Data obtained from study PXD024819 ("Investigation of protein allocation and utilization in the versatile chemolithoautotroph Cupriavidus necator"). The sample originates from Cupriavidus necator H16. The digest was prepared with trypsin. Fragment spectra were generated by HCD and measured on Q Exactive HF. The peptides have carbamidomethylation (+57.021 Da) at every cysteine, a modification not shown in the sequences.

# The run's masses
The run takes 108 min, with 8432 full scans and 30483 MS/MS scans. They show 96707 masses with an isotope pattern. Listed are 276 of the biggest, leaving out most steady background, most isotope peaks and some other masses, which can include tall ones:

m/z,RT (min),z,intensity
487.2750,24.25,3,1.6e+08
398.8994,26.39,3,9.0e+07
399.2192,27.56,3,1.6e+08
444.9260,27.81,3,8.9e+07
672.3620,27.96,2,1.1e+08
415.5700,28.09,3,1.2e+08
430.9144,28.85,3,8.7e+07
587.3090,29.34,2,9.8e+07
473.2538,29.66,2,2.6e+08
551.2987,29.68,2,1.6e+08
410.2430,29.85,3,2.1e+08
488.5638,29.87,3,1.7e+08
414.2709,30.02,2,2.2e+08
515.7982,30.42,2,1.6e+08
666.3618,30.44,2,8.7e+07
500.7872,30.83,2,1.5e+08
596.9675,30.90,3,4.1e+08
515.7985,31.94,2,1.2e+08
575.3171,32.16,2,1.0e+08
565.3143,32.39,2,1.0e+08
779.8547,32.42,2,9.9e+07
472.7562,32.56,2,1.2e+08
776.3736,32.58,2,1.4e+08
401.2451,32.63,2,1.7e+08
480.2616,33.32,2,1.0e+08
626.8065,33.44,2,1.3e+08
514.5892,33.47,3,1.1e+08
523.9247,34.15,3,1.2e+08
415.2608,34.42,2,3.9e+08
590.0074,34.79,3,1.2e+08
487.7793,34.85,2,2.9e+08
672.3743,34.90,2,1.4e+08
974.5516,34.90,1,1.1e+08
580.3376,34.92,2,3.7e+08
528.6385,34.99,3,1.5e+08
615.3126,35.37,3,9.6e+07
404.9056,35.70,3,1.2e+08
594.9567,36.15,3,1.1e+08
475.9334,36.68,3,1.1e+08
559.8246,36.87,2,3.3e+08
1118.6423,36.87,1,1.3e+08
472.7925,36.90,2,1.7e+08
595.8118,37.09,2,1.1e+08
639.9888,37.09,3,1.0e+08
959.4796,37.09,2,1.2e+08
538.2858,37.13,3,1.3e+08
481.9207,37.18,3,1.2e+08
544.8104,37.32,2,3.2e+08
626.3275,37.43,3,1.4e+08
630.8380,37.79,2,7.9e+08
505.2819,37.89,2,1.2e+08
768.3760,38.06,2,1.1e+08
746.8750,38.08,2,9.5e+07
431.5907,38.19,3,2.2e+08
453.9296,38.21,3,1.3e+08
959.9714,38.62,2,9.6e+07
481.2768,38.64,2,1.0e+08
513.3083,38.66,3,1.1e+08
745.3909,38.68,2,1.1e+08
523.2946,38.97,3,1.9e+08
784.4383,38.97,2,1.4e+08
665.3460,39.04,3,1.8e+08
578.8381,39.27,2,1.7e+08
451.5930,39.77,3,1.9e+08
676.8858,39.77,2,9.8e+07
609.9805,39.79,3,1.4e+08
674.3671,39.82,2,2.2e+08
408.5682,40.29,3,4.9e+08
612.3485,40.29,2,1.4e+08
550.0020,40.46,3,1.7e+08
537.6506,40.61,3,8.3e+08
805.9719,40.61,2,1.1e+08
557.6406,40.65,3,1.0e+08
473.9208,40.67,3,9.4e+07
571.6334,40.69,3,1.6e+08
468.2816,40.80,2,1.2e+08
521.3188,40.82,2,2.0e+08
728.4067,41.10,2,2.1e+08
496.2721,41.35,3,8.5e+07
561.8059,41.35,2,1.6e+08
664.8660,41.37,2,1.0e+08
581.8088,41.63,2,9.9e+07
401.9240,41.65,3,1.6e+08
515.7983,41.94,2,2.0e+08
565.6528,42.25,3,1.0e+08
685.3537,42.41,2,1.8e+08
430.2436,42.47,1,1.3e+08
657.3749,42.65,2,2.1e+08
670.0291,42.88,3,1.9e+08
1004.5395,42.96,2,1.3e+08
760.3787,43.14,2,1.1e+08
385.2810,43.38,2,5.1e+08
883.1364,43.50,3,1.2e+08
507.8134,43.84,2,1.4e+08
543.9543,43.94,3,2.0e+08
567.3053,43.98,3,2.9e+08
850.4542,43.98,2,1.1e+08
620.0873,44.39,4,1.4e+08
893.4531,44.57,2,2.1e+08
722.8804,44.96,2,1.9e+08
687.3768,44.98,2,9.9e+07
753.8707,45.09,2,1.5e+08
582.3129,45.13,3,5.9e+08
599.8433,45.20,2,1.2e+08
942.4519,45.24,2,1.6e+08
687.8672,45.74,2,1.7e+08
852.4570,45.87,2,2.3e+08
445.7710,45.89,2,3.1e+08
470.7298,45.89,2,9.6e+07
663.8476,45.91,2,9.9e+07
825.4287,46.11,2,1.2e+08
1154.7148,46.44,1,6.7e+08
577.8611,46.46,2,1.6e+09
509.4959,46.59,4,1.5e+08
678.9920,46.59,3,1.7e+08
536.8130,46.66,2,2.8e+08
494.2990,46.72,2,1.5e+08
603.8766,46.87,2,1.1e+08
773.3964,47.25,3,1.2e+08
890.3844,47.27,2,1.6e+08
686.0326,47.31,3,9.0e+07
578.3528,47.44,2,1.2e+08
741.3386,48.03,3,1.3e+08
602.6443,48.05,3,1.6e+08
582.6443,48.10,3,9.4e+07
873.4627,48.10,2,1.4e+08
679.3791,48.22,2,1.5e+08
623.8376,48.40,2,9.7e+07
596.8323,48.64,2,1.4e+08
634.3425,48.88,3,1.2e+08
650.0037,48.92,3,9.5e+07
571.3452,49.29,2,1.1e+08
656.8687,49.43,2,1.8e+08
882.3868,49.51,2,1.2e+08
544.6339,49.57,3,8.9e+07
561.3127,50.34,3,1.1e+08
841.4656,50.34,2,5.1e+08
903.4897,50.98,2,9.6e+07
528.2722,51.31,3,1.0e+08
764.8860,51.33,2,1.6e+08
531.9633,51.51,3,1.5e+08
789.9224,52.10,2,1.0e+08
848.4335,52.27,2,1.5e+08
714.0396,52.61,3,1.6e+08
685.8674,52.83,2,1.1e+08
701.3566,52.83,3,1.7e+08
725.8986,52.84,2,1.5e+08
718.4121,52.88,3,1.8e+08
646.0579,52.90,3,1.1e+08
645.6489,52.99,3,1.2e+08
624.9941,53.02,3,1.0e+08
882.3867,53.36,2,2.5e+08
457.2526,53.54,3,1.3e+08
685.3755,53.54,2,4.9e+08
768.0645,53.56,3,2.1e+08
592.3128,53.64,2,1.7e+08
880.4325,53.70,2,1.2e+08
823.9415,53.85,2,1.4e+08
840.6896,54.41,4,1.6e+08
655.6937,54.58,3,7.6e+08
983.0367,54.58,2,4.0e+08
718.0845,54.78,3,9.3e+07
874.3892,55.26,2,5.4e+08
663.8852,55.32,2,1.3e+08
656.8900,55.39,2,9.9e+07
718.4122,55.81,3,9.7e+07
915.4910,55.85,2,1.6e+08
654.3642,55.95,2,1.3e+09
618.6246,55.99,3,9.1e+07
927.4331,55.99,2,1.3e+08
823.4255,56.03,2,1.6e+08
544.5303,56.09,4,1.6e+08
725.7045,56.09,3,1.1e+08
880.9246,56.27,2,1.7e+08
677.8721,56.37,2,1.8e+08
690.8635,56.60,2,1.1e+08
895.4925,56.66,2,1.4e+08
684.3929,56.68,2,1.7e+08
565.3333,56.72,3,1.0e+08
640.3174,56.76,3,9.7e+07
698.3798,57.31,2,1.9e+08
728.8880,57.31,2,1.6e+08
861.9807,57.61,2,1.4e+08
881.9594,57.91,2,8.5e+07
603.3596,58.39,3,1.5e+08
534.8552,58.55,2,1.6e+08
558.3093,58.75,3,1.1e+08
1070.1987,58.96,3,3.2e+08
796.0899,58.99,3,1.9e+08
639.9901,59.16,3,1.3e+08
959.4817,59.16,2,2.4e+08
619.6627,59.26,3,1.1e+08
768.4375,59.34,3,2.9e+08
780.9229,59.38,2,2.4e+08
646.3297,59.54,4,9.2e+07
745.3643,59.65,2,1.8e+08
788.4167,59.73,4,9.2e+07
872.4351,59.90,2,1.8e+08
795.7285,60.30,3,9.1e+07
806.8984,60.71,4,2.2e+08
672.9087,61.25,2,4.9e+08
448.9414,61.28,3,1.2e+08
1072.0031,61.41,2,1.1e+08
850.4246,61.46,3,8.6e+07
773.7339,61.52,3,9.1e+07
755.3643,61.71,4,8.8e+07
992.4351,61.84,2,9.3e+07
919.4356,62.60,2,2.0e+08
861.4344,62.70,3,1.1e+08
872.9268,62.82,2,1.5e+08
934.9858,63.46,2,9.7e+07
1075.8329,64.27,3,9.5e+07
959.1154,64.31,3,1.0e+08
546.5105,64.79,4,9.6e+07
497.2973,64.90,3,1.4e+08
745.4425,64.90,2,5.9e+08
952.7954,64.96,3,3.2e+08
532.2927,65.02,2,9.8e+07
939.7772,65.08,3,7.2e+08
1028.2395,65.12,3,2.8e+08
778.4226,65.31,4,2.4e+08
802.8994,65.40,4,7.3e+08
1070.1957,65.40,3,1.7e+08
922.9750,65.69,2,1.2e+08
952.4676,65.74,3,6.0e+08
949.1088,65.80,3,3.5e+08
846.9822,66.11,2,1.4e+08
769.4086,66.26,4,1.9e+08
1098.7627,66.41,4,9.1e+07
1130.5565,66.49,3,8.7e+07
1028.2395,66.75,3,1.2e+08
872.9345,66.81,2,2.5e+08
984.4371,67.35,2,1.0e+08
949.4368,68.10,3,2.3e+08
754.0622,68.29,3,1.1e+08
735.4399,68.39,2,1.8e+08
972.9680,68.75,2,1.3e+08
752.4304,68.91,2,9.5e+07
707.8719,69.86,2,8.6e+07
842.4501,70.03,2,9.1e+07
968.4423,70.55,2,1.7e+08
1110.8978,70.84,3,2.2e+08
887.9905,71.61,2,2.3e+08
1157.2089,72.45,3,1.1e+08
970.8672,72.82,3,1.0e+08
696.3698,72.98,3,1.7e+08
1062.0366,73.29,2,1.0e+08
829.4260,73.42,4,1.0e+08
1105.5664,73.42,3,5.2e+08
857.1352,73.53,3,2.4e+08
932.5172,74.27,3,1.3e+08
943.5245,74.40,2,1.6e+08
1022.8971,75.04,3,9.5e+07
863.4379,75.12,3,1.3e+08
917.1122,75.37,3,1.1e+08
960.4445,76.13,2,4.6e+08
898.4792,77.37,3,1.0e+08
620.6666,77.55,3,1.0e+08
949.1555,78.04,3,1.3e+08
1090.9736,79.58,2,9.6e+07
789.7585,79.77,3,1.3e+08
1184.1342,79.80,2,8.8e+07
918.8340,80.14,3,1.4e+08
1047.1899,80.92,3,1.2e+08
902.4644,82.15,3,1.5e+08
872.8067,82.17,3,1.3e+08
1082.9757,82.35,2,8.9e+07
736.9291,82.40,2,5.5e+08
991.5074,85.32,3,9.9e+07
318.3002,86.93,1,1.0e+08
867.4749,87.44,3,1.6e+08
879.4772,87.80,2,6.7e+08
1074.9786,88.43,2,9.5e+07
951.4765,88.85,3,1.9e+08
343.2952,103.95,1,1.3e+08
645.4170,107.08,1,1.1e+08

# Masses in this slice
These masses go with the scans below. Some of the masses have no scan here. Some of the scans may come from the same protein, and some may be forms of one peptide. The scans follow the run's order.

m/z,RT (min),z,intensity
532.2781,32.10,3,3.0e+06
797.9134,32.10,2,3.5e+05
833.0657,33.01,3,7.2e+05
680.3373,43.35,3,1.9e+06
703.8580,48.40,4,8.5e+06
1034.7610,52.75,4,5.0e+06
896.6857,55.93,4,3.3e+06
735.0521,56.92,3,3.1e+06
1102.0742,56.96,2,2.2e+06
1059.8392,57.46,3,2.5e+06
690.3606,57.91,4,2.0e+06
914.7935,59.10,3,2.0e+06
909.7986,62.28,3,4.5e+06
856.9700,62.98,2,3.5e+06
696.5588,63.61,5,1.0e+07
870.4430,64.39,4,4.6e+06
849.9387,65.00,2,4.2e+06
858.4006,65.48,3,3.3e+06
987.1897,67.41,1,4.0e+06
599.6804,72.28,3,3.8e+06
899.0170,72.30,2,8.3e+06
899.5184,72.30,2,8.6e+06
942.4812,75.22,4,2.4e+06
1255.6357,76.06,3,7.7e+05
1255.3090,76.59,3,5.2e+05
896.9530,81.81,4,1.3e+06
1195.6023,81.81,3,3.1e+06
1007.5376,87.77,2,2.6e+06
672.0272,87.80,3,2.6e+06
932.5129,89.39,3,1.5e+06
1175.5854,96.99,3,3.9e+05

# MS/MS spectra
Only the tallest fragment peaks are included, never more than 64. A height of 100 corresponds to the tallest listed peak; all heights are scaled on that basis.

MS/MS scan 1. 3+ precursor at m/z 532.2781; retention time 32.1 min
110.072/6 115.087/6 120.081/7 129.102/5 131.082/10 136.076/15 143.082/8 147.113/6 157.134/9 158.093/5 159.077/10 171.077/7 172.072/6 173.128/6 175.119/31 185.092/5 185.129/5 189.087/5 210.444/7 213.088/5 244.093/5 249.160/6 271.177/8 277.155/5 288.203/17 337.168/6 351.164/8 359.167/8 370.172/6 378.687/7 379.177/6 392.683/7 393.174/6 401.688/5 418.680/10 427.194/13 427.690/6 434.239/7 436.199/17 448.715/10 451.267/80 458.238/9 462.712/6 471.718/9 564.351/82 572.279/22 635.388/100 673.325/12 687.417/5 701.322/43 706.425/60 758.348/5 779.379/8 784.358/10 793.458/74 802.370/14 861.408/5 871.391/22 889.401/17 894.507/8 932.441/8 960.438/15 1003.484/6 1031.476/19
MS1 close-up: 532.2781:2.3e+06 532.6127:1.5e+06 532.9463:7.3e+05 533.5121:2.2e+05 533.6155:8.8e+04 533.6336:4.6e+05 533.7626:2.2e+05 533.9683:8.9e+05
Proposed peptides:
1. SDRVNETSAALYLR	very strong, 99%
Protein: Putative TonB-dependent outer membrane receptor (PHG028, Q7WXT8)
Peak assignments: 175.12 y1, 288.20 y2, 451.27 y3, 564.35 y4, 635.39 y5, 706.43 y6, 793.46 y7, 894.51 y8, 359.17 b3, 458.24 b4, 572.28 b5, 701.32 b6, 351.16 b6 2+, 802.37 b7, 401.69 b7 2+, 889.40 b8, 960.44 b9, 1031.48 b10, 158.09 y1-NH3, 271.18 y2-NH3, 434.24 y3-NH3, 784.36 b7-H2O, 392.68 b7-H2O 2+, 393.17 b7-NH3 2+, 871.39 b8-H2O, 436.20 b8-H2O 2+, 471.72 b9-H2O 2+, 673.33 a6, 861.41 a8, 932.44 a9, 1003.48 a10, 115.09 internal AA-CO, 131.08 internal SA-CO, 143.08 internal AA, 157.13 internal AL-CO, 159.08 internal SA, 171.08 internal TS-H2O, 185.13 internal AL, 189.09 internal TS, 244.09 internal NE, 249.16 internal LY-CO, 277.16 internal LY, 136.08 imm Y

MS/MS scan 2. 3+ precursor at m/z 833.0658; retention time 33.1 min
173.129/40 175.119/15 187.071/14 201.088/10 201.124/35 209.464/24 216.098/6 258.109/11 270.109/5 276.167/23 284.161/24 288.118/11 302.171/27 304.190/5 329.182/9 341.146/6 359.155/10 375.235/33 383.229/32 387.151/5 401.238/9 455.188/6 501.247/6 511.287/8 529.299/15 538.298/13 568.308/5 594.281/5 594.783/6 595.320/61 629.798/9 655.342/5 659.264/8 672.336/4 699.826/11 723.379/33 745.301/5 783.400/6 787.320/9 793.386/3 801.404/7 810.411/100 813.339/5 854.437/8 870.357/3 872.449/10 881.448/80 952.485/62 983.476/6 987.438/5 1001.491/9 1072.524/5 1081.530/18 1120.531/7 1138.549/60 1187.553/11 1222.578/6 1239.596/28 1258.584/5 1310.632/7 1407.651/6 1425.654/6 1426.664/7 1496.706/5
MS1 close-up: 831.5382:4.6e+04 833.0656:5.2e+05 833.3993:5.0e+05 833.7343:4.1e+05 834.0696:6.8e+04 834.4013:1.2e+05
Proposed peptides:
1. TVTVQGSQAEADATGEAASQGYVTR	very strong, 99%
Protein: Putative TonB-dependent outer membrane receptor (PHG028, Q7WXT8)
Peak assignments: 175.12 y1, 276.17 y2, 375.24 y3, 538.30 y4, 595.32 y5, 723.38 y6, 810.41 y7, 881.45 y8, 952.49 y9, 1081.53 y10, 1138.55 y11, 1239.60 y12, 1310.63 y13, 1425.65 y14, 1496.71 y15, 201.12 b2, 302.17 b3, 401.24 b4, 529.30 b5, 801.40 b8, 872.45 b9, 1001.49 b10, 1072.52 b11, 1187.55 b12, 1258.58 b13, 793.39 y7-NH3, 1120.53 y11-H2O, 1222.58 y12-NH3, 1407.65 y14-H2O, 284.16 b3-H2O, 383.23 b4-H2O, 511.29 b5-H2O, 568.31 b6-H2O, 655.34 b7-H2O, 783.40 b8-H2O, 854.44 b9-H2O, 983.48 b10-H2O, 173.13 a2, 187.07 internal AD, 201.09 internal AE, 216.10 internal SQ, 258.11 internal ADA, 270.11 internal DAT-H2O, 288.12 internal DAT, 329.18 internal TVQ, 359.16 internal ADAT, 387.15 internal AEAD, 1426.66 y14 isotope

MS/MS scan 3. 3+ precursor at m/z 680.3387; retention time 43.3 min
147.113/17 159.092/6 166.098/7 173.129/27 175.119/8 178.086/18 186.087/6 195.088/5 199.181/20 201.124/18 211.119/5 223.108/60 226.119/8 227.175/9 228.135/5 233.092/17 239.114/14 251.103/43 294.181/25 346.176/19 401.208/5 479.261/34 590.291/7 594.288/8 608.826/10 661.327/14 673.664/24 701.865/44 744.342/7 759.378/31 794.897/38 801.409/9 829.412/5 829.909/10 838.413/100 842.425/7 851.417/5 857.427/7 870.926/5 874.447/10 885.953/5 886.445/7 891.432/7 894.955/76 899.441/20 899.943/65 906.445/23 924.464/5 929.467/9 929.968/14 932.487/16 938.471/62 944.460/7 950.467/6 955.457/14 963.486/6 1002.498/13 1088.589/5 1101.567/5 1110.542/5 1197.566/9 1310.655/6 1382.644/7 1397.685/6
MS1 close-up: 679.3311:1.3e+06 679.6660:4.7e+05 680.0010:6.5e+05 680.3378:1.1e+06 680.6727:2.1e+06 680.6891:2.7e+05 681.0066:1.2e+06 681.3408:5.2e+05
Proposed peptides:
1. YSLSADWQRPLQDGQFK	very strong, 99%
Protein: Putative TonB-dependent outer membrane receptor (PHG028, Q7WXT8)
Peak assignments: 147.11 y1, 294.18 y2, 479.26 y4, 594.29 y5, 932.49 y8, 1088.59 y9, 608.83 y10 2+, 701.87 y11 2+, 759.38 y12 2+, 794.90 y13 2+, 838.41 y14 2+, 894.96 y15 2+, 938.47 y16 2+, 251.10 b2, 829.41 y14-H2O 2+, 885.95 y15-H2O 2+, 886.45 y15-NH3 2+, 929.47 y16-H2O 2+, 233.09 b2-H2O, 346.18 b3-H2O, 223.11 a2, 173.13 internal SL-CO, 186.09 internal GQ, 201.12 internal SL, 159.09 imm W, 929.97 y16-H2O 2+ isotope

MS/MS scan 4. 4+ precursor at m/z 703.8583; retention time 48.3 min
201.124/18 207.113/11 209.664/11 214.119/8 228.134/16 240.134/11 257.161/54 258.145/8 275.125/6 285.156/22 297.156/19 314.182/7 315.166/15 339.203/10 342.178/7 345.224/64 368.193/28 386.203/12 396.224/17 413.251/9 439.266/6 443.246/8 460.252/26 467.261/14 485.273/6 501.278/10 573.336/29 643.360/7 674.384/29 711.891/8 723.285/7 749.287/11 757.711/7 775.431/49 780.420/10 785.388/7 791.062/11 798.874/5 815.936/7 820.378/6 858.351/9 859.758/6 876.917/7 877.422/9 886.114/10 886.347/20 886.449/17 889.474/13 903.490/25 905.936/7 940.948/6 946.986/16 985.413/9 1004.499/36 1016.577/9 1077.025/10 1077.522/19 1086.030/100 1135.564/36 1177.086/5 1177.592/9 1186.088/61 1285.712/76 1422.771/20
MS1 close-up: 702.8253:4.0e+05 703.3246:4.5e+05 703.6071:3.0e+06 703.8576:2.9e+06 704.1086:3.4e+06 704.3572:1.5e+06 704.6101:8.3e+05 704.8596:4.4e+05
Proposed peptides:
1. GVAGGVTVYDDFAHHPTAIQTTLDGLR as its M+1 isotope	very strong, 99%
Protein: UDP-N-acetylmuramate--L-alanyl-gamma-D-glutamyl-meso-2,6-diaminoheptandioate ligase (murC1, Q0K6X9)
Peak assignments: 345.22 y3, 460.25 y4, 573.34 y5, 674.38 y6, 775.43 y7, 903.49 y8, 1016.58 y9, 1285.71 y12, 643.36 y12 2+, 1422.77 y13, 711.89 y13 2+, 780.42 y14 2+, 815.94 y15 2+, 889.47 y16 2+, 946.99 y17 2+, 1004.50 y18 2+, 1086.03 y19 2+, 1135.56 y20 2+, 1186.09 y21 2+, 791.06 y21 3+, 228.13 b3, 285.16 b4, 342.18 b5, 443.25 y8-H2O 2+, 1077.03 y19-H2O 2+, 1077.52 y19-NH3 2+, 1177.09 y21-H2O 2+, 257.16 a4, 314.18 a5, 201.12 internal VT, 214.12 internal GGV, 240.13 internal GVT-H2O, 258.15 internal GVT, 275.13 internal HH, 315.17 internal GGVT, 1177.59 y21-H2O 2+ isotope

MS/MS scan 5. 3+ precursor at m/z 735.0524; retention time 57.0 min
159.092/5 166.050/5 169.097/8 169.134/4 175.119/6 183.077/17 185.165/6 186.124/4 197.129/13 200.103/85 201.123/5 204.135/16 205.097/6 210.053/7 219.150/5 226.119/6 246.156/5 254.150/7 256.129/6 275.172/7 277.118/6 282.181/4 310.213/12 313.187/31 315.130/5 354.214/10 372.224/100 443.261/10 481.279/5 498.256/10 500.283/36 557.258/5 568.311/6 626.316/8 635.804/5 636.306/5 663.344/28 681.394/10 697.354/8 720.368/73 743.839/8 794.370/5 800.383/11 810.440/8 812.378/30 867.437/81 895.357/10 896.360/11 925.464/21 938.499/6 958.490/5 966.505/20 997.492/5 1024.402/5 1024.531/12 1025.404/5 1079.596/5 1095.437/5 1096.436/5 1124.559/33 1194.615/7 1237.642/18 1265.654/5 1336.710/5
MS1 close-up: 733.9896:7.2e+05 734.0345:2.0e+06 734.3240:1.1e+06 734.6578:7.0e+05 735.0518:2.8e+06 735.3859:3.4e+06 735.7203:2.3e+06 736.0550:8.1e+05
Proposed peptides:
1. AQLPASLEQADLVFGYGAPAGK	very strong, 99%
Protein: UDP-N-acetylmuramate--L-alanyl-gamma-D-glutamyl-meso-2,6-diaminoheptandioate ligase (murC1, Q0K6X9)
Peak assignments: 204.14 y2, 275.17 y3, 372.22 y4, 443.26 y5, 500.28 y6, 663.34 y7, 720.37 y8, 867.44 y9, 966.51 y10, 1079.60 y11, 1194.62 y12, 1265.65 y13, 697.35 y14 2+, 200.10 b2, 313.19 b3, 481.28 b5, 568.31 b6, 681.39 b7, 810.44 b8, 938.50 b9, 1124.56 b11, 1237.64 b12, 1336.71 b13, 186.12 y2-H2O, 354.21 y4-H2O, 183.08 b2-NH3, 169.10 internal PA, 201.12 internal SL, 205.10 internal FG, 226.12 internal GAP, 256.13 internal PAS, 282.18 internal LPA, 315.13 internal QAD, 498.26 internal PASLE, 626.32 internal PASLEQ

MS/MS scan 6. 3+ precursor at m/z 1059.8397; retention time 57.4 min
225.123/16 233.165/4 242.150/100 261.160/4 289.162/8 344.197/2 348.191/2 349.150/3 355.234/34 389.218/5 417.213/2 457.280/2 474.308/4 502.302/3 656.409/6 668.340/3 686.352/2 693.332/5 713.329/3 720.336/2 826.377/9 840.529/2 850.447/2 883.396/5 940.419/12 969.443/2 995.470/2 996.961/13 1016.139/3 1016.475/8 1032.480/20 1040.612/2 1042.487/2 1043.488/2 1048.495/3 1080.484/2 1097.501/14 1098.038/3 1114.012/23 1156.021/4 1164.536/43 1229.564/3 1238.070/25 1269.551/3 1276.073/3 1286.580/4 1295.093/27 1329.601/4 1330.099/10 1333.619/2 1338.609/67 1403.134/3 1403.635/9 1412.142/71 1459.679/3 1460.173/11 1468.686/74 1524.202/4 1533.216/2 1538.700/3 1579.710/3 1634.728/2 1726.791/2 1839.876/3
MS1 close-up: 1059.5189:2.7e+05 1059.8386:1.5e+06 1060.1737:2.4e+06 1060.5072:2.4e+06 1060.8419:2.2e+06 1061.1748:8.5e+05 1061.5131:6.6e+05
Proposed peptides:
1. LQLFSNFTYALNNPERGDQFEQFENR	very strong, 99%
Protein: Putative TonB-dependent outer membrane receptor (PHG028, Q7WXT8)
Peak assignments: 289.16 y2, 693.33 y5, 969.44 y7, 1097.50 y8, 1269.55 y10, 713.33 y11 2+, 826.38 y13 2+, 883.40 y14 2+, 940.42 y15 2+, 996.96 y16 2+, 1032.48 y17 2+, 1114.01 y18 2+, 1164.54 y19 2+, 1238.07 y20 2+, 1295.09 y21 2+, 1338.61 y22 2+, 1412.14 y23 2+, 1468.69 y24 2+, 242.15 b2, 355.23 b3, 502.30 b4, 850.45 b7, 1080.48 y8-NH3, 1634.73 y13-NH3, 1156.02 y19-NH3 2+, 1229.56 y20-NH3 2+, 1286.58 y21-NH3 2+, 1329.60 y22-H2O 2+, 1330.10 y22-NH3 2+, 1403.13 y23-H2O 2+, 1403.64 y23-NH3 2+, 1459.68 y24-H2O 2+, 1460.17 y24-NH3 2+, 1524.20 y25-NH3 2+, 225.12 b2-NH3, 686.35 b6-NH3, 474.31 a4, 233.17 internal LF-CO, 261.16 internal LF, 348.19 internal LFS, 349.15 internal FSN, 389.22 internal QLF

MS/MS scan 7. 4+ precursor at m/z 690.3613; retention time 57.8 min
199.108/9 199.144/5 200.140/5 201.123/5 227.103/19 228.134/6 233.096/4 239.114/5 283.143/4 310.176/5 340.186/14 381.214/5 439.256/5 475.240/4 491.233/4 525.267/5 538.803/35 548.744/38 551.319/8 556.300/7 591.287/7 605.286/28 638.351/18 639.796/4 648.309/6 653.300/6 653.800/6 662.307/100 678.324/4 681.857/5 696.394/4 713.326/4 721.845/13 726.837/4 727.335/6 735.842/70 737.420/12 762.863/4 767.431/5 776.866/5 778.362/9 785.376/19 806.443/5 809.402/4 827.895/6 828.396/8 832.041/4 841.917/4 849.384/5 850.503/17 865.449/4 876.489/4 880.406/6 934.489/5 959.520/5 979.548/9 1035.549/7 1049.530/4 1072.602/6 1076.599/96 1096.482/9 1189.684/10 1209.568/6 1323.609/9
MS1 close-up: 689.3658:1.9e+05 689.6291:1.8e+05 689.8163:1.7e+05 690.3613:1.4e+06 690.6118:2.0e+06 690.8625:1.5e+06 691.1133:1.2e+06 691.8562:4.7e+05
Proposed peptides:
1. THVHGQGYTDLNFVIPELVSGIAYK	very strong, 99%
Protein: Putative TonB-dependent outer membrane receptor (PHG028, Q7WXT8)
Peak assignments: 310.18 y2, 381.21 y3, 551.32 y5, 638.35 y6, 737.42 y7, 850.50 y8, 979.55 y9, 1076.60 y10, 538.80 y10 2+, 1189.68 y11, 239.11 b2, 475.24 b4, 880.41 b8, 491.23 b9 2+, 1096.48 b10, 548.74 b10 2+, 1209.57 b11, 605.29 b11 2+, 1323.61 b12, 662.31 b12 2+, 735.84 b13 2+, 785.38 b14 2+, 841.92 b15 2+, 653.30 b12-H2O 2+, 653.80 b12-NH3 2+, 726.84 b13-H2O 2+, 727.34 b13-NH3 2+, 776.87 b14-NH3 2+, 199.11 internal PE-CO, 200.14 internal LN-CO, 227.10 internal PE, 228.13 internal LN, 340.19 internal IPE, 439.26 internal VIPE

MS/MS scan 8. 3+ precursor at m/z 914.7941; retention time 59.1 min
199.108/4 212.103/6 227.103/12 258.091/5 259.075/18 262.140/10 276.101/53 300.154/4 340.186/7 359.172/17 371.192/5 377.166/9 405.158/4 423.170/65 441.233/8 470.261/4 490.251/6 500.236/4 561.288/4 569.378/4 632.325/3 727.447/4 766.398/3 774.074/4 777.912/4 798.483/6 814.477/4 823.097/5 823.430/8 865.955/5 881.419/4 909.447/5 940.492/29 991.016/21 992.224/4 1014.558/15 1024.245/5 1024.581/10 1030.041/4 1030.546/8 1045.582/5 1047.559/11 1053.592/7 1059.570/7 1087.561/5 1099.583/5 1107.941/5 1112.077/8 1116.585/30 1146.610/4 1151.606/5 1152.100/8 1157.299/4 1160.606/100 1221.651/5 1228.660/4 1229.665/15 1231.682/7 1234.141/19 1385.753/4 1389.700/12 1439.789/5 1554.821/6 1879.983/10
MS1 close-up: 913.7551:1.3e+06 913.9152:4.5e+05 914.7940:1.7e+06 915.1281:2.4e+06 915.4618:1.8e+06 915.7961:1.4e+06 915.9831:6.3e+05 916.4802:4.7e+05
Proposed peptides:
1. M[+15.9949]QFPEITPLDDALRPELQAAIDDK	very strong, 99%
Protein: Nicotinate-nucleotide--dimethylbenzimidazole phosphoribosyltransferase (cobT, Q0K7H7)
Peak assignments: 262.14 y2, 377.17 y3, 490.25 y4, 561.29 y5, 632.33 y6, 1439.79 y13, 1554.82 y14, 777.91 y14 2+, 1879.98 y17, 940.49 y17 2+, 991.02 y18 2+, 1047.56 y19 2+, 1112.08 y20 2+, 1160.61 y21 2+, 774.07 y21 3+, 1234.14 y22 2+, 823.10 y22 3+, 276.10 b2, 423.17 b3, 1151.61 y21-H2O 2+, 1152.10 y21-NH3 2+, 212.10 b2-CH4SO, 258.09 b2-H2O, 259.08 b2-NH3, 359.17 b3-CH4SO, 405.16 b3-H2O, 199.11 internal TP, 227.10 internal PE, 300.15 internal DAL, 340.19 internal PEI, 371.19 internal ELQ, 441.23 internal PEIT, 823.43 y22 3+ isotope

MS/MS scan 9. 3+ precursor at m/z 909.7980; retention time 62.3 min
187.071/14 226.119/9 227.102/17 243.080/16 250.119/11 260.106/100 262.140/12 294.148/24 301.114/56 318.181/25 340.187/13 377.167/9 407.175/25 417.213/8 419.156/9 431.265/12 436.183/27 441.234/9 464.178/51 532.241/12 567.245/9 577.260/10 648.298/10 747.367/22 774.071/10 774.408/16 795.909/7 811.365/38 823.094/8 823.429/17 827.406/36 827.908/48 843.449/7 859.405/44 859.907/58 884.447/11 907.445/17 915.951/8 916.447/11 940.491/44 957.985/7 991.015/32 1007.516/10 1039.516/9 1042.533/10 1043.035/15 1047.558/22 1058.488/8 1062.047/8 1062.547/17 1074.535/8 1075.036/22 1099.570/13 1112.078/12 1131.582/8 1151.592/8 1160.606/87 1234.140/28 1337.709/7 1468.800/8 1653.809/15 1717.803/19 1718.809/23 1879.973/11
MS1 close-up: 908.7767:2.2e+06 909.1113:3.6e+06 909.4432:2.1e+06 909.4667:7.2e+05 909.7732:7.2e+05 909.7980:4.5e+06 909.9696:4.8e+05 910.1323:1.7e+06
Proposed peptides:
1. MQFPEITPLDDALRPELQAAIDDK as its M+1 isotope	strong, 90%
Protein: Nicotinate-nucleotide--dimethylbenzimidazole phosphoribosyltransferase (cobT, Q0K7H7)
Peak assignments: 262.14 y2, 377.17 y3, 1099.57 y10, 1879.97 y17, 940.49 y17 2+, 991.02 y18 2+, 1047.56 y19 2+, 1112.08 y20 2+, 1160.61 y21 2+, 774.07 y21 3+, 1234.14 y22 2+, 823.09 y22 3+, 260.11 b2, 407.18 b3, 1151.59 y21-H2O 2+, 243.08 b2-NH3, 1074.54 b19-H2O 2+, 1075.04 b19-NH3 2+, 340.19 internal PEI, 441.23 internal PEIT, 774.41 y21 3+ isotope, 823.43 y22 3+ isotope

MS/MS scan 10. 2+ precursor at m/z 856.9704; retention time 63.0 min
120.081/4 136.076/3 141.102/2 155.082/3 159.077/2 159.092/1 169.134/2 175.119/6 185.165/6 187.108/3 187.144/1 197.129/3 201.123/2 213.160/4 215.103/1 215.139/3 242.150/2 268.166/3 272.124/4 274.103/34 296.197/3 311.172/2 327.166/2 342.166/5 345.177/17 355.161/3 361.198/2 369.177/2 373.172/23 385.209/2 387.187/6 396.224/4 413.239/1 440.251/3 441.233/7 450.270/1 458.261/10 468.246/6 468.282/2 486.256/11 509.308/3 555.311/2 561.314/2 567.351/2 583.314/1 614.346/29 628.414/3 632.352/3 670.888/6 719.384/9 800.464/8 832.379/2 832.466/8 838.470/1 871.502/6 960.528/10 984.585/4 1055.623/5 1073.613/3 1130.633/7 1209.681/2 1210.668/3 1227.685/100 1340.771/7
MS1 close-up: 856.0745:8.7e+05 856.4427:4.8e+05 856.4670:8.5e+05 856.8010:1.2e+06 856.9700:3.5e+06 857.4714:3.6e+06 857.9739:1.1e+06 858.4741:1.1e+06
Proposed peptides:
1. TGDVLPGLQLSASLWR	very strong, 99%
Protein: Putative TonB-dependent outer membrane receptor (PHG028, Q7WXT8)
Peak assignments: 175.12 y1, 361.20 y2, 561.31 y4, 632.35 y5, 719.38 y6, 832.47 y7, 960.53 y8, 1073.61 y9, 1130.63 y10, 1227.69 y11, 614.35 y11 2+, 1340.77 y12, 670.89 y12 2+, 159.08 b2, 274.10 b3, 373.17 b4, 486.26 b5, 583.31 b6, 1209.68 y11-H2O, 1210.67 y11-NH3, 355.16 b4-H2O, 468.25 b5-H2O, 345.18 a4, 458.26 a5, 555.31 a6, 155.08 internal PG, 185.17 internal VL-CO, 187.11 internal DV-CO, 201.12 internal LS, 213.16 internal VL, 215.10 internal DV, 242.15 internal LQ, 268.17 internal LPG, 272.12 internal GDV, 385.21 internal GDVL, 396.22 internal PGLQ, 509.31 internal PGLQL, 159.09 imm W

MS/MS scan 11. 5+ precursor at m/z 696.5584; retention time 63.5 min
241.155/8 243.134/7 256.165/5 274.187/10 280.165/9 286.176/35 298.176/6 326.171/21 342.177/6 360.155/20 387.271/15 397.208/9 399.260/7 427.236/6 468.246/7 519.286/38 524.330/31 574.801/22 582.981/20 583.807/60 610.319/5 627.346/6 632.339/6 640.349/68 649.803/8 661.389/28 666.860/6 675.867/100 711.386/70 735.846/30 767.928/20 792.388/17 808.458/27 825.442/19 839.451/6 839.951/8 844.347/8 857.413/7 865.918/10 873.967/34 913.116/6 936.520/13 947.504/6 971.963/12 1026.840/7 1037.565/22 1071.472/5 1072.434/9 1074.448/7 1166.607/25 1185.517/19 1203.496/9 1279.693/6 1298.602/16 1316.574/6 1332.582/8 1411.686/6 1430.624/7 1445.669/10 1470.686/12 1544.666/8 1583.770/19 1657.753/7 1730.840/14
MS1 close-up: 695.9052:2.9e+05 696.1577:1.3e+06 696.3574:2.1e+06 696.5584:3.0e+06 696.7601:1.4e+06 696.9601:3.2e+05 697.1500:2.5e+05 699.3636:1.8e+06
Proposed peptides:
1. TAILNNLEYDHADIFPDLAAIETQFHHLVR as its M+2 isotope	very strong, 99%
Protein: UDP-N-acetylmuramate--L-alanyl-gamma-D-glutamyl-meso-2,6-diaminoheptandioate ligase (murC1, Q0K6X9)
Peak assignments: 274.19 y2, 387.27 y3, 524.33 y4, 661.39 y5, 808.46 y6, 936.52 y7, 1037.57 y8, 519.29 y8 2+, 1166.61 y9, 583.81 y9 2+, 1279.69 y10, 640.35 y10 2+, 427.24 y10 3+, 675.87 y11 2+, 711.39 y12 2+, 767.93 y13 2+, 825.44 y14 2+, 873.97 y15 2+, 582.98 y15 3+, 947.50 y16 2+, 913.12 y23 3+, 1026.84 y26 3+, 286.18 b3, 399.26 b4, 627.35 b6, 1470.69 b13, 735.85 b13 2+, 1583.77 b14, 792.39 b14 2+, 1730.84 b15, 865.92 b15 2+, 971.96 b17 2+, 574.80 y9-H2O 2+, 666.86 y11-H2O 2+, 610.32 b6-NH3, 857.41 b15-NH3 2+, 243.13 internal LE, 256.17 internal LAA, 326.17 internal PDL, 342.18 internal LNN, 360.16 internal FPD, 397.21 internal PDLA, 468.25 internal PDLAA

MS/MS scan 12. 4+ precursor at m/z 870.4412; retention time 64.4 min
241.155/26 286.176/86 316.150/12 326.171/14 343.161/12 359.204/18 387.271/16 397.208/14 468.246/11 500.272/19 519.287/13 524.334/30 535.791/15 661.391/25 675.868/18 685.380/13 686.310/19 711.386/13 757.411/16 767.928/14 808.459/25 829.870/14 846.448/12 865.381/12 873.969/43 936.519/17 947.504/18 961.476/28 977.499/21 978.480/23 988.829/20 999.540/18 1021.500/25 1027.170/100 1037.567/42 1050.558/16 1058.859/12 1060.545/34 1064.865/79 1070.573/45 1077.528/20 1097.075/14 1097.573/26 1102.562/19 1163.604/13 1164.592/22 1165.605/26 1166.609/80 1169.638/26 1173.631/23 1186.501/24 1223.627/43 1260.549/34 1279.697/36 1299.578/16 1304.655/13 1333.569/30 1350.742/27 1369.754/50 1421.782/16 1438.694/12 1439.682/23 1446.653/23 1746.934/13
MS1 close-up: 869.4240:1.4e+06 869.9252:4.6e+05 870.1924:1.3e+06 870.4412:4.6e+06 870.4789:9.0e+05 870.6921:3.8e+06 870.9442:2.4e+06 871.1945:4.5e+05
Proposed peptides:
1. TAILN[+0.9840]NLEYDHADIFPDLAAIETQFHHLVR as its M+1 isotope	weak, 50%
2. TAILNN[+0.9840]LEYDHADIFPDLAAIETQFHHLVR as its M+1 isotope	weak, 40%
Protein: UDP-N-acetylmuramate--L-alanyl-gamma-D-glutamyl-meso-2,6-diaminoheptandioate ligase (murC1, Q0K6X9)
Peak assignments under the best match: 387.27 y3, 524.33 y4, 661.39 y5, 808.46 y6, 936.52 y7, 1037.57 y8, 519.29 y8 2+, 1166.61 y9, 1279.70 y10, 1350.74 y11, 675.87 y11 2+, 711.39 y12 2+, 767.93 y13 2+, 1746.93 y15, 873.97 y15 2+, 947.50 y16 2+, 1097.08 y19 2+, 1165.61 y20 2+, 1304.66 y22 2+, 988.83 y25 3+, 1027.17 y26 3+, 1064.87 y27 3+, 1102.56 y28 3+, 286.18 b3, 326.17 internal PDL, 343.16 internal LN[+0.9840]N, 397.21 internal PDLA, 468.25 internal PDLAA, 1097.57 y19 2+ isotope

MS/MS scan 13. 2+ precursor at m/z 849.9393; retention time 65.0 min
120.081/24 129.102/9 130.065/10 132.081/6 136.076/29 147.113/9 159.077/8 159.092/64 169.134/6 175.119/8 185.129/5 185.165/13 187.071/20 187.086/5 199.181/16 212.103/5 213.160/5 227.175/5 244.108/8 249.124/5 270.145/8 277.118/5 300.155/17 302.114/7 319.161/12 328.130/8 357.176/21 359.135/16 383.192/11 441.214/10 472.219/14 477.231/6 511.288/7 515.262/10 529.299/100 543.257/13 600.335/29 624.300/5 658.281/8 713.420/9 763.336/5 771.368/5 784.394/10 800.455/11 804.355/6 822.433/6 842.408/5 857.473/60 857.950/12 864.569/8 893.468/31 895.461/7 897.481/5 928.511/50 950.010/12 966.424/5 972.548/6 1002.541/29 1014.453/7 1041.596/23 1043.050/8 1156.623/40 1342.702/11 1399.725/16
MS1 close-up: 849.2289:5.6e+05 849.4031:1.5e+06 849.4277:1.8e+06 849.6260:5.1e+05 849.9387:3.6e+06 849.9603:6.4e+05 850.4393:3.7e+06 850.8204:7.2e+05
Proposed peptides:
1. DALGWDLAGSLAPLGDK	very strong, 99%
Protein: UDP-N-acetylmuramate--L-alanyl-gamma-D-glutamyl-meso-2,6-diaminoheptandioate ligase (murC1, Q0K6X9)
Peak assignments: 147.11 y1, 319.16 y3, 529.30 y5, 600.34 y6, 713.42 y7, 800.46 y8, 857.47 y9, 928.51 y10, 1041.60 y11, 1156.62 y12, 1342.70 y13, 1399.73 y14, 187.07 b2, 300.16 b3, 357.18 b4, 543.26 b5, 658.28 b6, 771.37 b7, 842.41 b8, 129.10 y1-H2O, 511.29 y5-H2O, 159.08 a2, 515.26 a5, 185.13 internal AL, 244.11 internal GW, 302.11 internal WD, 359.14 internal GWD, 383.19 internal PLGD, 472.22 internal LGWD, 159.09 imm W

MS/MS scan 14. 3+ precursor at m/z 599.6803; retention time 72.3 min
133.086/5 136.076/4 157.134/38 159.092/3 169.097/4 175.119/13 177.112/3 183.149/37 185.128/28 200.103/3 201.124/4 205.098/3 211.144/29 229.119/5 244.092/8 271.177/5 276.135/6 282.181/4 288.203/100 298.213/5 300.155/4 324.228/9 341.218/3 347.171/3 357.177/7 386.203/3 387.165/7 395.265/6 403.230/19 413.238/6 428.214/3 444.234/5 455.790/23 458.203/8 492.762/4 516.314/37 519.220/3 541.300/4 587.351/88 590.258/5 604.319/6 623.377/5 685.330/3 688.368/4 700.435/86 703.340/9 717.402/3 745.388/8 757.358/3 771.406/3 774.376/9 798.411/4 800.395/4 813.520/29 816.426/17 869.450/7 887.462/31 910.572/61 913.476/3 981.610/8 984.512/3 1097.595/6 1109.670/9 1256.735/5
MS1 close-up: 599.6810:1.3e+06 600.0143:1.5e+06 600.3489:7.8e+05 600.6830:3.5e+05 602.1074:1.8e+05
Proposed peptides:
1. ALLDQFGAAPLLALDLR	very strong, 99%
Protein: Nicotinate-nucleotide--dimethylbenzimidazole phosphoribosyltransferase (cobT, Q0K7H7)
Peak assignments: 175.12 y1, 288.20 y2, 403.23 y3, 516.31 y4, 587.35 y5, 700.44 y6, 813.52 y7, 910.57 y8, 455.79 y8 2+, 981.61 y9, 1109.67 y11, 1256.74 y12, 185.13 b2, 298.21 b3, 413.24 b4, 541.30 b5, 688.37 b6, 745.39 b7, 816.43 b8, 887.46 b9, 984.51 b10, 1097.60 b11, 271.18 y2-NH3, 386.20 y3-NH3, 798.41 b8-H2O, 869.45 b9-H2O, 157.13 a2, 169.10 internal AP, 183.15 internal PL-CO, 200.10 internal GAA, 201.12 internal LD-CO, 205.10 internal FG, 211.14 internal PL, 229.12 internal LD, 244.09 internal DQ, 276.14 internal QF, 282.18 internal APL, 300.16 internal ALD, 324.23 internal PLL, 347.17 internal FGAA, 357.18 internal LDQ, 395.27 internal APLL, 623.38 internal PLLALD

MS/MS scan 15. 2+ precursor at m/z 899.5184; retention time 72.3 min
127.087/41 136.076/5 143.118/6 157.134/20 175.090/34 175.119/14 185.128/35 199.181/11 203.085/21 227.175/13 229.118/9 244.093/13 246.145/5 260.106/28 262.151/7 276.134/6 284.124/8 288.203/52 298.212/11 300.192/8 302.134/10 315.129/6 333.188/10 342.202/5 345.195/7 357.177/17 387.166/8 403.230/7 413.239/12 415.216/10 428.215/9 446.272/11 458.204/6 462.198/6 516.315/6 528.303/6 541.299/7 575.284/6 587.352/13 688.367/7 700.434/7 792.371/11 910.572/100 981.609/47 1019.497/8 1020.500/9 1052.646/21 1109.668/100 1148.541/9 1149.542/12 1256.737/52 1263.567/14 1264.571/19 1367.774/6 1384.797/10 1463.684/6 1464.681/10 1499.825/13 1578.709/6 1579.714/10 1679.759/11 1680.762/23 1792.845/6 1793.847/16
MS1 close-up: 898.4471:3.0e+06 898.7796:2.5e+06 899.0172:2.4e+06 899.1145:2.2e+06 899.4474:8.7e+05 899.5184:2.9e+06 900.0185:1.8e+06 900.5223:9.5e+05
Proposed peptides:
1. ALLDQFGAAPLLALDLR as its M+1 isotope	very strong, 99%
Protein: Nicotinate-nucleotide--dimethylbenzimidazole phosphoribosyltransferase (cobT, Q0K7H7)
Peak assignments: 175.12 y1, 288.20 y2, 403.23 y3, 516.32 y4, 587.35 y5, 700.43 y6, 910.57 y8, 981.61 y9, 1052.65 y10, 1109.67 y11, 1256.74 y12, 1384.80 y13, 1499.83 y14, 185.13 b2, 298.21 b3, 413.24 b4, 541.30 b5, 688.37 b6, 1367.77 y13-NH3, 157.13 a2, 199.18 internal LL-CO, 227.18 internal LL, 229.12 internal LD, 244.09 internal DQ, 276.13 internal QF, 342.20 internal LLD, 357.18 internal LDQ

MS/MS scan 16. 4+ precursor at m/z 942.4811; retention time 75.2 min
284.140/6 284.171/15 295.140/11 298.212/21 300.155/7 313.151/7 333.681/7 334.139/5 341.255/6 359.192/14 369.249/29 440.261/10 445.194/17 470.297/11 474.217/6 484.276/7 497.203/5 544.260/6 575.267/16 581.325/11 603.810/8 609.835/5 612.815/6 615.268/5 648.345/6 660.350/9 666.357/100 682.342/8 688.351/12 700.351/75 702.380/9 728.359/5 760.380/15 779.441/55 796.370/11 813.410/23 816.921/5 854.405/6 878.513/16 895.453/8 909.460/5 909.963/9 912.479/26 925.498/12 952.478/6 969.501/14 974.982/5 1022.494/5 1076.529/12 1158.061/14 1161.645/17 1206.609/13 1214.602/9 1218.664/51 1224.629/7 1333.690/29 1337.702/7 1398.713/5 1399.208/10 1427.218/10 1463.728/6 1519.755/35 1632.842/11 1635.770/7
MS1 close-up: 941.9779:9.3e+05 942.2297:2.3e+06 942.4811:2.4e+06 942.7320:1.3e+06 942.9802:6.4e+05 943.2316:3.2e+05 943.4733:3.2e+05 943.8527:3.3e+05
Proposed peptides:
1. ALLADSNQVGPGTLLYGFEWLGEN[+0.9840]GPWVLPEGVHK as its M+2 isotope	strong, 90%
Protein: Putative TonB-dependent outer membrane receptor (PHG028, Q7WXT8)
Peak assignments: 284.17 y2, 440.26 y4, 666.36 y6, 333.68 y6 2+, 779.44 y7, 878.51 y8, 1161.65 y10, 581.33 y10 2+, 1218.66 y11, 609.84 y11 2+, 1333.69 y12, 1519.76 y14, 760.38 y14 2+, 1632.84 y15, 816.92 y15 2+, 909.96 y16 2+, 1076.53 y19 2+, 1158.06 y20 2+, 1214.60 y21 2+, 1398.71 y25 2+, 1427.22 y26 2+, 298.21 b3, 369.25 b4, 484.28 b5, 813.41 b8, 912.48 b9, 969.50 b10, 1224.63 b13, 1337.70 b14, 648.35 y6-H2O, 895.45 b9-NH3, 952.48 b10-NH3, 1206.61 b13-H2O, 341.26 a4, 284.14 internal PW, 300.16 internal LAD, 313.15 internal GPGT, 334.14 internal GFE, 497.20 internal YGFE, 1399.21 y25 2+ isotope

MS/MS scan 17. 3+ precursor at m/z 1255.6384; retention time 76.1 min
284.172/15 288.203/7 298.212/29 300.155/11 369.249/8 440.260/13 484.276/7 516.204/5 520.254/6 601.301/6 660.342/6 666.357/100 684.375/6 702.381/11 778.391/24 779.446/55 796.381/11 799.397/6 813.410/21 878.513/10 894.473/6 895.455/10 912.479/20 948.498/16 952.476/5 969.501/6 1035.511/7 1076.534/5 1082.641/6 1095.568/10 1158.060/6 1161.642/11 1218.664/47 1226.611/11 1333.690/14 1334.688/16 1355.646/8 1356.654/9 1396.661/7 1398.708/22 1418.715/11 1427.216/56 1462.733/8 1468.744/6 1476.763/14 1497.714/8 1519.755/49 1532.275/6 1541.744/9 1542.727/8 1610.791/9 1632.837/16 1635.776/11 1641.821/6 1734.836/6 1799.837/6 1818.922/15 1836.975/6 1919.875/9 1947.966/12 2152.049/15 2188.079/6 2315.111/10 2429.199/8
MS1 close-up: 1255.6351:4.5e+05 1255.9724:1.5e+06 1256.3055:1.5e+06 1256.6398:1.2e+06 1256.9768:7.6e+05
Proposed peptides:
1. ALLADSNQVGPGTLLYGFEWLGEN[+0.9840]GPWVLPEGVHK	very strong, 99%
Protein: Putative TonB-dependent outer membrane receptor (PHG028, Q7WXT8)
Peak assignments: 284.17 y2, 440.26 y4, 666.36 y6, 779.45 y7, 878.51 y8, 1161.64 y10, 1218.66 y11, 1333.69 y12, 1462.73 y13, 1519.76 y14, 1632.84 y15, 1818.92 y16, 1947.97 y17, 2152.05 y19, 1076.53 y19 2+, 2315.11 y20, 1158.06 y20 2+, 1398.71 y25 2+, 1427.22 y26 2+, 1476.76 y27 2+, 298.21 b3, 369.25 b4, 484.28 b5, 813.41 b8, 912.48 b9, 969.50 b10, 1418.72 y26-NH3 2+, 1532.28 y28-NH3 2+, 796.38 b8-NH3, 894.47 b9-H2O, 895.46 b9-NH3, 952.48 b10-NH3, 300.16 internal LAD, 520.25 internal PEGVH, 1334.69 y12 isotope

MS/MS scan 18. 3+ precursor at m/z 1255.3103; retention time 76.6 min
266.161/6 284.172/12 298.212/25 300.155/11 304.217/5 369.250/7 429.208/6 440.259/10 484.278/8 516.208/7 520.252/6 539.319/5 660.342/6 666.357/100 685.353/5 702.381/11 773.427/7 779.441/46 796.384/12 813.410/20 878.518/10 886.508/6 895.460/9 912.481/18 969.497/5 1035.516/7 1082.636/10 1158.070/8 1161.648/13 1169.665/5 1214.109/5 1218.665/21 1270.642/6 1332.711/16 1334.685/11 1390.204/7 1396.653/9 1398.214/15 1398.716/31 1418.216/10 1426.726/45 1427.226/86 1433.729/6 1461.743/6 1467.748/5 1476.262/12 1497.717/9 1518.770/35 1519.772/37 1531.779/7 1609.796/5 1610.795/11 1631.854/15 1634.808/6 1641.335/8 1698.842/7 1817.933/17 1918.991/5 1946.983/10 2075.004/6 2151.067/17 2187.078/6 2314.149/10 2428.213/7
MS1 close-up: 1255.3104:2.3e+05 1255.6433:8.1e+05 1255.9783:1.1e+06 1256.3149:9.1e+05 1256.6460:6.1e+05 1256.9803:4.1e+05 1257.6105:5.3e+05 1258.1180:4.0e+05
Relative to scan 17, this peptide measures about 0.98 Da lighter. Shared peaks include scan 17's b10, y2, y4, y6, y7, y8, y10 and y11. Moved by the same mass: that scan's y12 to 1332.71, y13 to 1461.74, y14 to 1518.77, y15 to 1631.85, y19 to 2151.07.
Proposed peptides:
1. ALLADSNQVGPGTLLYGFEWLGENGPWVLPEGVHK	very strong, 99%
Protein: Putative TonB-dependent outer membrane receptor (PHG028, Q7WXT8)
Peak assignments: 284.17 y2, 440.26 y4, 666.36 y6, 779.44 y7, 878.52 y8, 1161.65 y10, 1218.67 y11, 1332.71 y12, 1461.74 y13, 1518.77 y14, 1631.85 y15, 2151.07 y19, 2314.15 y20, 1214.11 y21 2+, 1270.64 y22 2+, 1398.21 y25 2+, 1426.73 y26 2+, 1476.26 y27 2+, 298.21 b3, 369.25 b4, 484.28 b5, 685.35 b7, 813.41 b8, 912.48 b9, 969.50 b10, 1817.93 b18, 1946.98 b19, 266.16 y2-H2O, 1418.22 y26-NH3 2+, 1467.75 y27-NH3 2+, 1531.78 y28-NH3 2+, 796.38 b8-NH3, 895.46 b9-NH3, 1918.99 a19, 300.16 internal LAD, 429.21 internal SNQV, 520.25 internal PEGVH, 1398.72 y25 2+ isotope, 1427.23 y26 2+ isotope, 1519.77 y14 isotope

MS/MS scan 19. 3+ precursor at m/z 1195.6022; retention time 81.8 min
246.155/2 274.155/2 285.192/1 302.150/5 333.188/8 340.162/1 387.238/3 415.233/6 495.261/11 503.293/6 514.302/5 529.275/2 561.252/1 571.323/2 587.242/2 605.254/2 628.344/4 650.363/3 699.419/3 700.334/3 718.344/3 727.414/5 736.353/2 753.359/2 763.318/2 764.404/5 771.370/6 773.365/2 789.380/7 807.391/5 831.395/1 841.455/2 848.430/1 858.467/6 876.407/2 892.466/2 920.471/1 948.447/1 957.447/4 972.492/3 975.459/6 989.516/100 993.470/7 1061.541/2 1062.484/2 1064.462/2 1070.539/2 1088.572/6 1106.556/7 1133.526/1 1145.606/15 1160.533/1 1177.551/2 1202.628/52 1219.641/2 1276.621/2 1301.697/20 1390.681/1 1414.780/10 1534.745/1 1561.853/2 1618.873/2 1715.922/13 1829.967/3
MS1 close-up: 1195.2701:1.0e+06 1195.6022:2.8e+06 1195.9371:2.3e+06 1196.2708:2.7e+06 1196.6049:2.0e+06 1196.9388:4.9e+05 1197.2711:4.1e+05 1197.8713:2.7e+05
Proposed peptides:
1. TTTTSMLAWILEDAGYNPGFLVGGVPQNFGISAR as its M+1 isotope	very strong, 99%
Protein: UDP-N-acetylmuramate--L-alanyl-gamma-D-glutamyl-meso-2,6-diaminoheptandioate ligase (murC1, Q0K6X9)
Peak assignments: 246.16 y2, 333.19 y3, 503.29 y5, 650.36 y6, 764.40 y7, 892.47 y8, 989.52 y9, 495.26 y9 2+, 1145.61 y11, 1202.63 y12, 1301.70 y13, 1414.78 y14, 1561.85 y15, 1618.87 y16, 1715.92 y17, 858.47 y17 2+, 1829.97 y18, 736.35 b7, 807.39 b8, 993.47 b9, 1106.56 b10, 1219.64 b11, 1534.75 b14, 972.49 y9-NH3, 605.25 b6-H2O, 718.34 b7-H2O, 789.38 b8-H2O, 975.46 b9-H2O, 302.15 internal PGF, 340.16 internal PQN, 415.23 internal PGFL, 514.30 internal PGFLV, 571.32 internal PGFLVG

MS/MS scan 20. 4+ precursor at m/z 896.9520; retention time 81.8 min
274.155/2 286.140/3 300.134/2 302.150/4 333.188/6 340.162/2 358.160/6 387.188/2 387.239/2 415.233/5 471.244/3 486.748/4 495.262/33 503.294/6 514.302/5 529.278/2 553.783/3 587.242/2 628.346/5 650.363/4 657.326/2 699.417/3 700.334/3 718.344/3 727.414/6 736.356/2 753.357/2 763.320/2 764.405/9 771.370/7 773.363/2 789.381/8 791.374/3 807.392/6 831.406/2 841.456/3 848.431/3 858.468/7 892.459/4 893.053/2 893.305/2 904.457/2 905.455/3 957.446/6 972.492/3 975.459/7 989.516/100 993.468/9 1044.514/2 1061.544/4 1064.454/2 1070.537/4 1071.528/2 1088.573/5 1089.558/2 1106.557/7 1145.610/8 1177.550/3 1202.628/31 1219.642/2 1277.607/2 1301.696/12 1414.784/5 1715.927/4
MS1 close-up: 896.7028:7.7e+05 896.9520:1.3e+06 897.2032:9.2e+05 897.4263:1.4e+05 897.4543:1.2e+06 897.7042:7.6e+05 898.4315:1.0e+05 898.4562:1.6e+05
Proposed peptides:
1. TTTTSMLAWILEDAGYNPGFLVGGVPQNFGISAR as its M+1 isotope	moderate, 75%
2. TTTTSMLAWILEDAGYN[+0.9840]PGFLVGGVPQNFGISAR	very weak, 20%
The extra dalton could be deamidation or an isotope peak.
Protein: UDP-N-acetylmuramate--L-alanyl-gamma-D-glutamyl-meso-2,6-diaminoheptandioate ligase (murC1, Q0K6X9)
Peak assignments under the best match: 333.19 y3, 503.29 y5, 650.36 y6, 764.41 y7, 892.46 y8, 989.52 y9, 495.26 y9 2+, 1145.61 y11, 1202.63 y12, 1301.70 y13, 1414.78 y14, 1715.93 y17, 858.47 y17 2+, 736.36 b7, 807.39 b8, 993.47 b9, 1106.56 b10, 1219.64 b11, 972.49 y9-NH3, 486.75 y9-NH3 2+, 286.14 b3-H2O, 387.19 b4-H2O, 718.34 b7-H2O, 789.38 b8-H2O, 975.46 b9-H2O, 302.15 internal PGF, 340.16 internal PQN, 358.16 internal LED, 415.23 internal PGFL, 471.24 internal ILED, 514.30 internal PGFLV

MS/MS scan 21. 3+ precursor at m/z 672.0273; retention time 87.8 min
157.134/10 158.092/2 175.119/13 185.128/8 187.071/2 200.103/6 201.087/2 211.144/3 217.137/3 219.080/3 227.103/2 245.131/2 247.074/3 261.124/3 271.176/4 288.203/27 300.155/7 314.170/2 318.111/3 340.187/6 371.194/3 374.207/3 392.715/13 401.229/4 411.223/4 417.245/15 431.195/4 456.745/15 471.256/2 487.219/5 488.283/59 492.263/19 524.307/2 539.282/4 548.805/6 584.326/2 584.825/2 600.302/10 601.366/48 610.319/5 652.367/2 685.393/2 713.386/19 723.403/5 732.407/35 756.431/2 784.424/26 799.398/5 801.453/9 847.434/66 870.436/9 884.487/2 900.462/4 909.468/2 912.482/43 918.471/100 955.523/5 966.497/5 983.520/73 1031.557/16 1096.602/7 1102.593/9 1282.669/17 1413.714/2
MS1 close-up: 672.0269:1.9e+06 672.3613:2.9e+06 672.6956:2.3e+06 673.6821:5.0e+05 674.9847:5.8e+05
Proposed peptides:
1. LPYPELAQAIADMLAELR	very strong, 98%
Protein: Delta(1)-pyrroline-2-carboxylate reductase family protein (H16_A3673, Q0K5J1)
Peak assignments: 175.12 y1, 288.20 y2, 417.25 y3, 488.28 y4, 601.37 y5, 732.41 y6, 847.43 y7, 918.47 y8, 1031.56 y9, 1102.59 y10, 211.14 b2, 374.21 b3, 471.26 b4, 600.30 b5, 713.39 b6, 784.42 b7, 912.48 b8, 983.52 b9, 1096.60 b10, 1282.67 b12, 1413.71 b13, 158.09 y1-NH3, 271.18 y2-NH3, 900.46 y8-H2O, 966.50 b9-NH3, 685.39 a6, 756.43 a7, 884.49 a8, 955.52 a9, 157.13 internal LA-CO, 185.13 internal LA, 187.07 internal AD, 200.10 internal AQ, 201.09 internal AE, 217.14 internal ML-CO, 219.08 internal DM-CO, 227.10 internal PE, 245.13 internal ML, 247.07 internal DM, 261.12 internal PY, 300.16 internal IAD, 314.17 internal ELA, 318.11 internal ADM, 340.19 internal PEL, 371.19 internal AIAD, 411.22 internal PELA, 431.20 internal IADM, 487.22 internal PYPE, 539.28 internal PELAQ, 610.32 internal PELAQA

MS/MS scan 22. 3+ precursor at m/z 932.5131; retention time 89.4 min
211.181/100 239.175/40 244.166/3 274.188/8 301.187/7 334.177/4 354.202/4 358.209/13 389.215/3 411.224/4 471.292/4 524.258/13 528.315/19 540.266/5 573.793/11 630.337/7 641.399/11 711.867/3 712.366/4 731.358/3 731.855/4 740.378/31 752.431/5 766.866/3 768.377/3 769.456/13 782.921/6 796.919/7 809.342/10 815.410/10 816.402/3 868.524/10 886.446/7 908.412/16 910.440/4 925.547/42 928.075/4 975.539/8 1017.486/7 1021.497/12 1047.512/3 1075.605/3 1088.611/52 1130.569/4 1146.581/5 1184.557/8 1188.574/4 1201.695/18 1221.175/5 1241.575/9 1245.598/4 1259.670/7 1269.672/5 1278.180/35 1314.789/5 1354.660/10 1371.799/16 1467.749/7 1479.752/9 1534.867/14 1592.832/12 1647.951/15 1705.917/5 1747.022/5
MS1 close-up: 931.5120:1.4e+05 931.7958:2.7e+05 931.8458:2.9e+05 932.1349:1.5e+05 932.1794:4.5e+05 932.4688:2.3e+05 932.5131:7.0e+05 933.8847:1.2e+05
Proposed peptides: unidentified

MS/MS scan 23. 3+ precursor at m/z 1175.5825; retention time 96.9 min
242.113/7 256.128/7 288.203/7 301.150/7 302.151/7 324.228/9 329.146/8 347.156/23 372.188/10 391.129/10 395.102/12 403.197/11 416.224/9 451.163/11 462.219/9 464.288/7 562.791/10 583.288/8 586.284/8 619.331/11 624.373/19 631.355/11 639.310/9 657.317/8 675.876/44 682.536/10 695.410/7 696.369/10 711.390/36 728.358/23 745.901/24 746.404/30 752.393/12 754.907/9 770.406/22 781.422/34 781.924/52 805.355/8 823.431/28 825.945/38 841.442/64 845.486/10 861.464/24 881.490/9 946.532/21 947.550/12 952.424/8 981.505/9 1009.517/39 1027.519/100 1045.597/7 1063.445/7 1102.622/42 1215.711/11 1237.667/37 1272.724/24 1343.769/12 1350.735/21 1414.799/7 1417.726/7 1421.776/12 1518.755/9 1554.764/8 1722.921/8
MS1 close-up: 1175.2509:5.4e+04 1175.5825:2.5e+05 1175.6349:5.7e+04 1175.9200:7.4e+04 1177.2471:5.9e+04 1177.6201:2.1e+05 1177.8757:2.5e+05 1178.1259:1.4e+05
Proposed peptides:
1. LGEGTGAALAWPLLASAAAFLN[+0.9840]EM[+15.9949]ATFSGAGVSTASP	weak, 60%
2. LGEGTGAALAWPLLASAAAFLNEM[+15.9949]ATFSGAGVSTASP as its M+1 isotope	very weak, 30%
The extra dalton could be deamidation or an isotope peak.
Protein: Nicotinate-nucleotide--dimethylbenzimidazole phosphoribosyltransferase (cobT, Q0K7H7)
Peak assignments under the best match: 462.22 y5, 586.28 b7, 657.32 b8, 770.41 b9, 841.44 b10, 1027.52 b11, 1237.67 b13, 1350.74 b14, 1421.78 b15, 256.13 y3-H2O, 728.36 y9-H2O, 639.31 b8-H2O, 752.39 b9-H2O, 823.43 b10-H2O, 1009.52 b11-H2O, 301.15 internal TGAA, 324.23 internal PLL, 347.16 internal STAS

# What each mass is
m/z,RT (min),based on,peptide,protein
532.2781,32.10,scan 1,SDRVNETSAALYLR,PHG028
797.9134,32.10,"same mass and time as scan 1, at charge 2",SDRVNETSAALYLR,PHG028
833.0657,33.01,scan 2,TVTVQGSQAEADATGEAASQGYVTR,PHG028
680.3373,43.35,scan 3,YSLSADWQRPLQDGQFK,PHG028
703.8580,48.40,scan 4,GVAGGVTVYDDFAHHPTAIQTTLDGLR as its M+1 isotope,murC1
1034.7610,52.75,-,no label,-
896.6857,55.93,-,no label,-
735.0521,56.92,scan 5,AQLPASLEQADLVFGYGAPAGK,murC1
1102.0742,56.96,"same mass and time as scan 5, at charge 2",AQLPASLEQADLVFGYGAPAGK,murC1
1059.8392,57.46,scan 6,LQLFSNFTYALNNPERGDQFEQFENR,PHG028
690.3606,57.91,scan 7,THVHGQGYTDLNFVIPELVSGIAYK,PHG028
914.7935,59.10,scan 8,M[+15.9949]QFPEITPLDDALRPELQAAIDDK,cobT
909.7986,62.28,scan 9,MQFPEITPLDDALRPELQAAIDDK as its M+1 isotope,cobT
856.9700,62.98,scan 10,TGDVLPGLQLSASLWR,PHG028
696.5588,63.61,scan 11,TAILNNLEYDHADIFPDLAAIETQFHHLVR as its M+2 isotope,murC1
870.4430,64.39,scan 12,TAILN[+0.9840]NLEYDHADIFPDLAAIETQFHHLVR as its M+1 isotope (uncertain),murC1
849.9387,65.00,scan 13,DALGWDLAGSLAPLGDK,murC1
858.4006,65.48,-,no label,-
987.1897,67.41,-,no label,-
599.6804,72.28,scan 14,ALLDQFGAAPLLALDLR,cobT
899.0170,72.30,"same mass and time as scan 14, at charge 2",ALLDQFGAAPLLALDLR,cobT
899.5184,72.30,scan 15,ALLDQFGAAPLLALDLR as its M+1 isotope,cobT
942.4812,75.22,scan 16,ALLADSNQVGPGTLLYGFEWLGEN[+0.9840]GPWVLPEGVHK as its M+2 isotope,PHG028
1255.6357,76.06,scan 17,ALLADSNQVGPGTLLYGFEWLGEN[+0.9840]GPWVLPEGVHK,PHG028
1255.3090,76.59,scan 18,ALLADSNQVGPGTLLYGFEWLGENGPWVLPEGVHK,PHG028
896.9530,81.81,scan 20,TTTTSMLAWILEDAGYNPGFLVGGVPQNFGISAR as its M+1 isotope (uncertain),murC1
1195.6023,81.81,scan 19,TTTTSMLAWILEDAGYNPGFLVGGVPQNFGISAR as its M+1 isotope,murC1
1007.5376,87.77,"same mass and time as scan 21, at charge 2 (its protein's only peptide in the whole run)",LPYPELAQAIADMLAELR,Delta(1)-pyrroline-2-carboxylate reductase family protein (Q0K5J1) (rests on one peptide)
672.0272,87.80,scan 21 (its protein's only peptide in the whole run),LPYPELAQAIADMLAELR,Delta(1)-pyrroline-2-carboxylate reductase family protein (Q0K5J1) (rests on one peptide)
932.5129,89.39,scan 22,no label,-
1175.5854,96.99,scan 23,LGEGTGAALAWPLLASAAAFLN[+0.9840]EM[+15.9949]ATFSGAGVSTASP (uncertain),cobT

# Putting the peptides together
- Scans 1, 2, 3, 6, 7, 10, 16, 17 and 18: 7 peptides of Putative TonB-dependent outer membrane receptor (PHG028, Q7WXT8). These scans cover residues 76-100, 161-185, 227-261, 322-338, 348-373, 425-438 and 540-555 of its 738 residues.
- Scans 4, 5, 11, 12, 13, 19 and 20: 5 peptides of UDP-N-acetylmuramate--L-alanyl-gamma-D-glutamyl-meso-2,6-diaminoheptandioate ligase (murC1, Q0K6X9). These scans cover residues 115-148, 180-209, 322-348 and 374-412 of its 461 residues.
- Scans 8, 9, 14, 15 and 23: 3 peptides of Nicotinate-nucleotide--dimethylbenzimidazole phosphoribosyltransferase (cobT, Q0K7H7). These scans cover residues 1-24 and 293-346 of its 346 residues.